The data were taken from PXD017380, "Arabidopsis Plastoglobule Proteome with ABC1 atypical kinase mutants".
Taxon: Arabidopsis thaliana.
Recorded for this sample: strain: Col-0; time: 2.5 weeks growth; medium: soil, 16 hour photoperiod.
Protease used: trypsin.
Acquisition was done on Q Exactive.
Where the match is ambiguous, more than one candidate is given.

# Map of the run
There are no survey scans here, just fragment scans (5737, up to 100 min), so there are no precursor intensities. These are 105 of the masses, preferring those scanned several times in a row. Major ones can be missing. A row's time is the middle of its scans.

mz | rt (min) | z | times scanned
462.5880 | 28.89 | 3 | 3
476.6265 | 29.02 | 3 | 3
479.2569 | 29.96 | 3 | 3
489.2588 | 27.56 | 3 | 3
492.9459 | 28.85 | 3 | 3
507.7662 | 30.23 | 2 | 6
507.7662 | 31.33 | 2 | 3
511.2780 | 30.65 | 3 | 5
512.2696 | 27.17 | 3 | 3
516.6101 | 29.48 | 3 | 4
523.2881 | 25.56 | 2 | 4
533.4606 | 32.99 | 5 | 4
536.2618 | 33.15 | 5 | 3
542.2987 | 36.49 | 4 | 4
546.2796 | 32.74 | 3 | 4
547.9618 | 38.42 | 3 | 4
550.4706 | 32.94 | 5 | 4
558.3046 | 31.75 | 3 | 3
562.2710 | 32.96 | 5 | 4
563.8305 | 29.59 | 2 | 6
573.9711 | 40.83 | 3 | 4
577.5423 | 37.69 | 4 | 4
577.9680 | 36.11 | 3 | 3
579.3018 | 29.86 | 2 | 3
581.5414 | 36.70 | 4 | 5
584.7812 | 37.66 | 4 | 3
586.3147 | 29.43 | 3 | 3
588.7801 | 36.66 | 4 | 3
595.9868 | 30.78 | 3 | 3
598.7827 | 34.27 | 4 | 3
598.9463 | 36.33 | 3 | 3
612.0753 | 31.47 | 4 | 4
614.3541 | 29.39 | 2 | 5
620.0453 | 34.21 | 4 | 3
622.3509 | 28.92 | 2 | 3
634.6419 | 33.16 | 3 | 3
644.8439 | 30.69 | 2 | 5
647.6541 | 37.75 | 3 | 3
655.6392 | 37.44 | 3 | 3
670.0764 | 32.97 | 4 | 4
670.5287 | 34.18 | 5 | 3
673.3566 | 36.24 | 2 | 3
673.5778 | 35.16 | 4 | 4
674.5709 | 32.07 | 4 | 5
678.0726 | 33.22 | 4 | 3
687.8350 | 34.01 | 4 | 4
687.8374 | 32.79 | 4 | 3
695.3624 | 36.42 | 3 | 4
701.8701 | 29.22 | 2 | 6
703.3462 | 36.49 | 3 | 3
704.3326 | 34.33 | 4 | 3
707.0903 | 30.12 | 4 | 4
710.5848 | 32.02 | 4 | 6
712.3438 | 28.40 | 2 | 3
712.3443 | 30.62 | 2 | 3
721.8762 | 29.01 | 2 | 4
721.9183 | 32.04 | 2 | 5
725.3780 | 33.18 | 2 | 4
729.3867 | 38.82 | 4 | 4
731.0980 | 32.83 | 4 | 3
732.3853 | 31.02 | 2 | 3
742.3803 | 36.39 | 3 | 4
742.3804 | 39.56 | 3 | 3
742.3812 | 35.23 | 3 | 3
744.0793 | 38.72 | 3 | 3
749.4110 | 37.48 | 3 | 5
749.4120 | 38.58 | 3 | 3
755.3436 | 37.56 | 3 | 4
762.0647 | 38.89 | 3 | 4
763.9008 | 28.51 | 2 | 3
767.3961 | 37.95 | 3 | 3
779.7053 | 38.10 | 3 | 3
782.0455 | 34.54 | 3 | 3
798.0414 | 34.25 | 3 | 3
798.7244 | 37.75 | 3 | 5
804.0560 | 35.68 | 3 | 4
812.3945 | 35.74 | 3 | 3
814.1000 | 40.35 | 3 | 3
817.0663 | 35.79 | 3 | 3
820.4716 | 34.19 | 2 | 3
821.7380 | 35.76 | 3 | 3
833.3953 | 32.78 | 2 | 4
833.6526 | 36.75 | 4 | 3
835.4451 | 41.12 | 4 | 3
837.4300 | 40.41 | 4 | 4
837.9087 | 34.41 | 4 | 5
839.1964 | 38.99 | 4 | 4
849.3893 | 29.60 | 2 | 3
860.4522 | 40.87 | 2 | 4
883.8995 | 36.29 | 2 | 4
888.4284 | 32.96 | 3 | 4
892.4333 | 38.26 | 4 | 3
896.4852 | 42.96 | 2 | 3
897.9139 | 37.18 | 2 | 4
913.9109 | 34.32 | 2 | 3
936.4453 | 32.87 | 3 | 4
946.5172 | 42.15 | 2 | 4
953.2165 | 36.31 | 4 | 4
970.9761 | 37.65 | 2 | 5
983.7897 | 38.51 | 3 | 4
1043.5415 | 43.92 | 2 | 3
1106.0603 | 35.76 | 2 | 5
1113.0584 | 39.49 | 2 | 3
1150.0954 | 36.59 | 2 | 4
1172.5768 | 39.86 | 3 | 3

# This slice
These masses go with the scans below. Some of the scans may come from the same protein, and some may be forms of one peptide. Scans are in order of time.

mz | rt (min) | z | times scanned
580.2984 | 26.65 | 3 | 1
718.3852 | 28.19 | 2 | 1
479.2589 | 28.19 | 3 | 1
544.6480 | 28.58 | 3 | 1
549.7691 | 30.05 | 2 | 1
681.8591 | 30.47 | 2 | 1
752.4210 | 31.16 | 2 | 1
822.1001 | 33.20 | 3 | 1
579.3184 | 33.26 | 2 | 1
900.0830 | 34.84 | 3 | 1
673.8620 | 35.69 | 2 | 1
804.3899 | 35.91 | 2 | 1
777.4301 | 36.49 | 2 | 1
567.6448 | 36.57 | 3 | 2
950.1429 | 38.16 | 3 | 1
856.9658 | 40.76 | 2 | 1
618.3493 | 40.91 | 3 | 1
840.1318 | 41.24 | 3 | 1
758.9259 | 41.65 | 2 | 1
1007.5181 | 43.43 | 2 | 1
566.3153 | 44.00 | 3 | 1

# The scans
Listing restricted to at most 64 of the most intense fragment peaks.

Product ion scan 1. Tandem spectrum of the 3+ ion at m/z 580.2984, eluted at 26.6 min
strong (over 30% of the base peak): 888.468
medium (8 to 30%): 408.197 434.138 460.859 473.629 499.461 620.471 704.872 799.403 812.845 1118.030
Putative peptide: AAGMALAQHPVVNASC(pam)K (35%)
From: Dihydrolipoyllysine-residue acetyltransferase component 4 of pyruvate dehydrogenase complex, chloroplastic (LTA2, Q9SQI8), if the peptide is right
Explained peaks: 408.197: y3, 888.468: y8, 704.872: y13^2

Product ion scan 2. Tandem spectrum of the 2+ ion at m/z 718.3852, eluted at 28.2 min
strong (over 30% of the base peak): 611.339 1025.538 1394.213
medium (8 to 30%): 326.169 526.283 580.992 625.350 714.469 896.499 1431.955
Putative peptide: DVPVEASIVGHNAK (90%)
From: Ferredoxin-dependent glutamate synthase 2, chloroplastic (GLU2, Q9T0P4)
Explained peaks: 526.283: y5, 625.350: y6, 896.499: y9, 1025.538: y10, 611.339: y12^2

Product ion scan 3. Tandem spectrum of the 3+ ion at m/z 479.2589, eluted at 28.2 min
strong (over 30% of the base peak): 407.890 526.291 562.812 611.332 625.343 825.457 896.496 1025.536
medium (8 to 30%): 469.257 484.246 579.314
The same neutral mass as scan 2, at another charge and at about the same time. Recurring here: that scan's y6, y9, y10 and y12^2.
Putative peptide: DVPVEASIVGHNAK (99%)
From: Ferredoxin-dependent glutamate synthase 2, chloroplastic (GLU2, Q9T0P4)
Explained peaks: 469.257: y4, 625.343: y6, 825.457: y8, 896.496: y9, 1025.536: y10, 562.812: y11^2, 611.332: y12^2, 407.890: y12^3

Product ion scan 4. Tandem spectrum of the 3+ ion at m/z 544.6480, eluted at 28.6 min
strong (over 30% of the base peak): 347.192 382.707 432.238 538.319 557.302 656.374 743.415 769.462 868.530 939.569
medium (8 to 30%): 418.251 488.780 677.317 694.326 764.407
Putative peptide: KQEGLHAVIVEVGPR (90%)
From: Probable phosphoribosylformylglycinamidine synthase, chloroplastic/mitochondrial (At1g74260, Q9M8D3)
Explained peaks: 557.302: y5, 656.374: y6, 769.462: y7, 868.530: y8, 939.569: y9, 347.192: b6^2, 764.407: b7, 382.707: b7^2, 432.238: b8^2, 488.780: b9^2, 538.319: b10^2, 743.415: y14-H2O^2

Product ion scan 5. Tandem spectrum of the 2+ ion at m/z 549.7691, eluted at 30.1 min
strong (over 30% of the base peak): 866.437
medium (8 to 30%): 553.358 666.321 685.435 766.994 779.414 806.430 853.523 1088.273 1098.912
Putative peptide: TMSIYNVDR (90%)
From: Ferredoxin-dependent glutamate synthase 2, chloroplastic (GLU2, Q9T0P4)
Explained peaks: 666.321: y5, 779.414: y6, 866.437: y7

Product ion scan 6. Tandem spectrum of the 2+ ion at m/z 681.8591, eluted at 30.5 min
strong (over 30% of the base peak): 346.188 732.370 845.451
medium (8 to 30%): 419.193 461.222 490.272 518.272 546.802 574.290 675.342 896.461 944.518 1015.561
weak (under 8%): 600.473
Putative peptide: LSM(ox)AVIGTIN(deam)GGGR (98%)
From: Probable phosphoribosylformylglycinamidine synthase, chloroplastic/mitochondrial (At1g74260, Q9M8D3)
Explained peaks: 346.188: y4, 574.290: y6, 675.342: y7, 732.370: y8, 845.451: y9, 944.518: y10, 1015.561: y11, 419.193: b4, 518.272: b5, 490.272: a5

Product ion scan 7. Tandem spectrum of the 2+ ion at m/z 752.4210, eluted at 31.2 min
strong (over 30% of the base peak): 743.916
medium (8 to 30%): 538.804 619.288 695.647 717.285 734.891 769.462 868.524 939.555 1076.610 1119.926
Compared with scan 4, the neutral mass is about 128.09 Da lighter. The peaks in common include scan 4's y7, y8 and y9.
Putative peptide: QEGLHAVIVEVGPR (90%)
From: Probable phosphoribosylformylglycinamidine synthase, chloroplastic/mitochondrial (At1g74260, Q9M8D3)
Explained peaks: 769.462: y7, 868.524: y8, 939.555: y9, 1076.610: y10, 538.804: y10^2, 619.288: b6-NH3, 743.916: p-NH3^2

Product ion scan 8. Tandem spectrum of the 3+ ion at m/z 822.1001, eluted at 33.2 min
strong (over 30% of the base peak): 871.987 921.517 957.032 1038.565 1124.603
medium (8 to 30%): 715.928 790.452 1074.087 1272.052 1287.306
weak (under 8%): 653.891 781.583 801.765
Putative peptide: SETAYAVYQQHLANRPITVFR (90%)
From: Ferredoxin-dependent glutamate synthase 2, chloroplastic (GLU2, Q9T0P4)
Explained peaks: 790.452: y13^2, 871.987: y14^2, 921.517: y15^2, 957.032: y16^2, 1038.565: y17^2, 1074.087: y18^2, 1124.603: y19^2, 653.891: y11-NH3^2

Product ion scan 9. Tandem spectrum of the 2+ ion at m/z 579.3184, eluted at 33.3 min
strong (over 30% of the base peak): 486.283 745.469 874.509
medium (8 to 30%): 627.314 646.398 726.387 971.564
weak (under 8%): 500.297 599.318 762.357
Putative peptide: GEPEVGMLVVK (90%)
From: Probable phosphoribosylformylglycinamidine synthase, chloroplastic/mitochondrial (At1g74260, Q9M8D3)
Explained peaks: 646.398: y6, 745.469: y7, 874.509: y8, 971.564: y9, 486.283: y9^2

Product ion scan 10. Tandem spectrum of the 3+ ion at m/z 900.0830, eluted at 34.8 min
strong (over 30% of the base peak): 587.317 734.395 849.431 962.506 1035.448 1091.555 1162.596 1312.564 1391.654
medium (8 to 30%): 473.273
Putative peptide: IGMGGGAASSM(ox)VSGQNDAELDFNAVQR (45%); else IGM(ox)GGGAASSMVSGQNDAELDFNAVQR (45%)
These differ only in where the modification sits.
From: Probable phosphoribosylformylglycinamidine synthase, chloroplastic/mitochondrial (At1g74260, Q9M8D3)
Explained peaks, taking the likeliest candidate: 587.317: y5, 734.395: y6, 849.431: y7, 962.506: y8, 1091.555: y9, 1162.596: y10, 1391.654: y12, 1035.448: b12

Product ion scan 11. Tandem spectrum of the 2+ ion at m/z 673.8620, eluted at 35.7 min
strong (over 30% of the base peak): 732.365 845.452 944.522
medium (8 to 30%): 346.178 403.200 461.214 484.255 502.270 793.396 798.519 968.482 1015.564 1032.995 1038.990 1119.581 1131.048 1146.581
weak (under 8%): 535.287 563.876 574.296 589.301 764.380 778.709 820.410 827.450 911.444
Relative to scan 6, this peptide measures about 15.99 Da lighter. Shared peaks include that scan's y6, y8, y9, y10 and y11. Shifted by that mass: scan 6's b4 to 403.200, b5 to 502.270.
Putative peptide: LSMAVIGTIN(deam)GGGR (98%)
From: Probable phosphoribosylformylglycinamidine synthase, chloroplastic/mitochondrial (At1g74260, Q9M8D3)
Explained peaks: 346.178: y4, 461.214: y5, 574.296: y6, 732.365: y8, 845.452: y9, 944.522: y10, 1015.564: y11, 1146.581: y12, 403.200: b4, 502.270: b5, 827.450: y9-H2O, 484.255: b5-H2O

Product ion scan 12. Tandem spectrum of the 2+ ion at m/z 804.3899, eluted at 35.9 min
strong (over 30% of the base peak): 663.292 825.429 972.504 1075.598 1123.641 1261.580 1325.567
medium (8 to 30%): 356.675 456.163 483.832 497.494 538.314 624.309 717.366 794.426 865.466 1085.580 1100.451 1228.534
Putative peptide: no confident match

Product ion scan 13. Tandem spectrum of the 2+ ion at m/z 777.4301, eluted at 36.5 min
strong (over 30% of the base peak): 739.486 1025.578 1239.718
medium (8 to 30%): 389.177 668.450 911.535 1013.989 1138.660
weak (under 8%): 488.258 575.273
Putative peptide: WQTLNGDAPLVIAR (90%)
From: Glycerophosphodiester phosphodiesterase GDPDL1 (GDPDL1, Q7Y208)
Explained peaks: 668.450: y6, 739.486: y7, 911.535: y9, 1025.578: y10, 1138.660: y11, 1239.718: y12

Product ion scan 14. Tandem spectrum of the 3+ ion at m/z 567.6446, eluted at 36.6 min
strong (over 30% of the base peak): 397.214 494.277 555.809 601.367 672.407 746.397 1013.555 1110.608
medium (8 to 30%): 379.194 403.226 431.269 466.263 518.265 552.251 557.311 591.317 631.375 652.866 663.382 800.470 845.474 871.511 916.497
Putative peptide: EGLPPPPPAVDLELEK (90%)
From: Probable phosphoribosylformylglycinamidine synthase, chloroplastic/mitochondrial (At1g74260, Q9M8D3)
Explained peaks: 631.375: y5, 746.397: y6, 845.474: y7, 916.497: y8, 1013.555: y9, 1110.608: y10, 555.809: y10^2, 652.866: y12^2, 397.214: b4, 591.317: b6, 379.194: b4-H2O, 557.311: internal-PPPPPA
Probable co-eluting peptide: DFAQAIDVVR (2+), giving 601.367: y5, 672.407: y6, 800.470: y7, 871.511: y8

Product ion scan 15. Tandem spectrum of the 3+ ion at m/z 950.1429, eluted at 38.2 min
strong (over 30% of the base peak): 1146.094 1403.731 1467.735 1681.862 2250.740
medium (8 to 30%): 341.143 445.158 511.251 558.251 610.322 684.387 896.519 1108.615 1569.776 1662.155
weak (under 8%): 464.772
Putative peptide: GEEEIPDGAVAVLTPDM(ox)PDVLSHVSVR (90%)
From: Alpha-glucan water dikinase 1, chloroplastic (GWD1, Q9SAC6)
Explained peaks: 684.387: y6, 1108.615: y10, 1467.735: y13, 1681.862: y15, 1146.094: y22^2, 445.158: b4, 1403.731: y13-CH4SO, 511.251: internal-PDGAVA

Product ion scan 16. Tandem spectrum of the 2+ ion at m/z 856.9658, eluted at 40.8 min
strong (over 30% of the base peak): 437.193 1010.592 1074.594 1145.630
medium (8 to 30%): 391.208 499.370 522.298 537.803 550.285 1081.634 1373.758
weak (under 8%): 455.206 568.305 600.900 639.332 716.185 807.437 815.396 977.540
Putative peptide: EPLDIAPGITLM(ox)DALK (90%)
From: Probable phosphoribosylformylglycinamidine synthase, chloroplastic/mitochondrial (At1g74260, Q9M8D3)
Explained peaks: 807.437: y7, 977.540: y9, 1074.594: y10, 537.803: y10^2, 1145.630: y11, 1373.758: y13, 455.206: b4, 568.305: b5, 639.332: b6, 1010.592: y10-CH4SO, 1081.634: y11-CH4SO, 550.285: b5-H2O

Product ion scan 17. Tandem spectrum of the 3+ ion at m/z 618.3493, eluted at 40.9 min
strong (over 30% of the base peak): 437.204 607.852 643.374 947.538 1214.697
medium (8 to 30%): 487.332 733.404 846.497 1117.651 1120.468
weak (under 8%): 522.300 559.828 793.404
Relative to scan 16, this peptide measures about 140.11 Da heavier. Shifted by that mass, divided by the ion's charge: scan 16's y7 to 947.538 (y8 here), y9 to 1117.651 (y10 here), y10 to 1214.697 (y11 here), y10^2 to 607.852 (y11^2 here).
Putative peptide: EPLDIAPGITLMDALKR (99%)
From: Probable phosphoribosylformylglycinamidine synthase, chloroplastic/mitochondrial (At1g74260, Q9M8D3)
Explained peaks: 487.332: y4, 733.404: y6, 846.497: y7, 947.538: y8, 1117.651: y10, 1214.697: y11, 607.852: y11^2, 643.374: y12^2, 793.404: b8, 522.300: y9-NH3^2, 437.204: b4-H2O

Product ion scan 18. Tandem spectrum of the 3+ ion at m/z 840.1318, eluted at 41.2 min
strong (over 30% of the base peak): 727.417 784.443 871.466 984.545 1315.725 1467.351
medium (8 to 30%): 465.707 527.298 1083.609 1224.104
Putative peptide: GNILEVGPQNVSQVVLSGPVLNER (60%)
From: Ferredoxin-dependent glutamate synthase 2, chloroplastic (GLU2, Q9T0P4), if the peptide is right
Explained peaks: 727.417: y6, 784.443: y7, 871.466: y8, 984.545: y9, 1083.609: y10

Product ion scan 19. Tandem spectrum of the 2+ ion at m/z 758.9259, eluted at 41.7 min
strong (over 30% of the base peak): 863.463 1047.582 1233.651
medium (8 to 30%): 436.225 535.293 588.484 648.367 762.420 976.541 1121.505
Putative peptide: LAVGEALTNLVW(diox)AK (85%)
From: Probable phosphoribosylformylglycinamidine synthase, chloroplastic/mitochondrial (At1g74260, Q9M8D3)
Explained peaks: 436.225: y3, 535.293: y4, 648.367: y5, 762.420: y6, 863.463: y7, 976.541: y8, 1047.582: y9, 1233.651: y11

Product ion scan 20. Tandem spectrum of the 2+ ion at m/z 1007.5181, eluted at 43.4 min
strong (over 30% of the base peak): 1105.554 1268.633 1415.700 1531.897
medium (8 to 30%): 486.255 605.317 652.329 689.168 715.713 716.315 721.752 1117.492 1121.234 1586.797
Putative peptide: SEVLGLFYPDLQNDLYK (90%)
From: Ferredoxin-dependent glutamate synthase 2, chloroplastic (GLU2, Q9T0P4)
Explained peaks: 652.329: y5, 1105.554: y9, 1268.633: y10, 1415.700: y11, 486.255: b5

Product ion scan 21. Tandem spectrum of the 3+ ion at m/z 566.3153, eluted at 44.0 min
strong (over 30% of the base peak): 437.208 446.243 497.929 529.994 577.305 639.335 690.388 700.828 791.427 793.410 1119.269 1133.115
Relative to scan 17, the neutral mass is about 156.10 Da lighter. The peaks in common include that scan's b8. Shifted by that mass: that scan's y6 to 577.305 (y5 here), y7 to 690.388 (y6 here), y8 to 791.427 (y7 here).
Putative peptide: EPLDIAPGITLMDALK (90%)
From: Probable phosphoribosylformylglycinamidine synthase, chloroplastic/mitochondrial (At1g74260, Q9M8D3)
Explained peaks: 577.305: y5, 690.388: y6, 791.427: y7, 639.335: b6, 793.410: b8, 437.208: b4-H2O

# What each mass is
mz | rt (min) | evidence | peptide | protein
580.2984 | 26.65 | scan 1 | AAGMALAQHPVVNASC(pam)K (only a guess) | LTA2, if the peptide is right
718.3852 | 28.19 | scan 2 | DVPVEASIVGHNAK | GLU2
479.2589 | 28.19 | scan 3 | DVPVEASIVGHNAK | GLU2
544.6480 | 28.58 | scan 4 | KQEGLHAVIVEVGPR | At1g74260
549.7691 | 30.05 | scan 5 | TMSIYNVDR | GLU2
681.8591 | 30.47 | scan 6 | LSM(ox)AVIGTIN(deam)GGGR | At1g74260
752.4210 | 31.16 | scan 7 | QEGLHAVIVEVGPR | At1g74260
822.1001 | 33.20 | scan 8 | SETAYAVYQQHLANRPITVFR | GLU2
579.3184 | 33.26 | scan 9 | GEPEVGMLVVK | At1g74260
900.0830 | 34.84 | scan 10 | IGMGGGAASSM(ox)VSGQNDAELDFNAVQR (site uncertain) | At1g74260
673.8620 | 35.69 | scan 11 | LSMAVIGTIN(deam)GGGR | At1g74260
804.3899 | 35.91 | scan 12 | no label | -
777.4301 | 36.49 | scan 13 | WQTLNGDAPLVIAR | GDPDL1
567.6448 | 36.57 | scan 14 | EGLPPPPPAVDLELEK | At1g74260
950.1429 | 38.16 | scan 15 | GEEEIPDGAVAVLTPDM(ox)PDVLSHVSVR | GWD1
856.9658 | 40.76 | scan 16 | EPLDIAPGITLM(ox)DALK | At1g74260
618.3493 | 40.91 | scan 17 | EPLDIAPGITLMDALKR | At1g74260
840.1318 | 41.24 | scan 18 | GNILEVGPQNVSQVVLSGPVLNER (uncertain) | GLU2, if the peptide is right
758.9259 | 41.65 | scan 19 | LAVGEALTNLVW(diox)AK | At1g74260
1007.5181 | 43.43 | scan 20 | SEVLGLFYPDLQNDLYK | GLU2
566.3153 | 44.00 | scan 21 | EPLDIAPGITLMDALK | At1g74260

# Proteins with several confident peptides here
- Scans 2, 3, 5, 8 and 20: 4 peptides of Ferredoxin-dependent glutamate synthase 2, chloroplastic (GLU2, Q9T0P4). These scans cover residues 216-229, 293-309, 926-946 and 1371-1379 of its 1629 residues. Scan 18 may belong here too.
- Scans 4, 6, 7, 9, 10, 11, 14, 16, 17, 19 and 21: 9 peptides of Probable phosphoribosylformylglycinamidine synthase, chloroplastic/mitochondrial (At1g74260, Q9M8D3). These scans cover residues 164-178, 526-536, 544-570, 668-681, 696-711, 731-747 and 822-835 of its 1407 residues.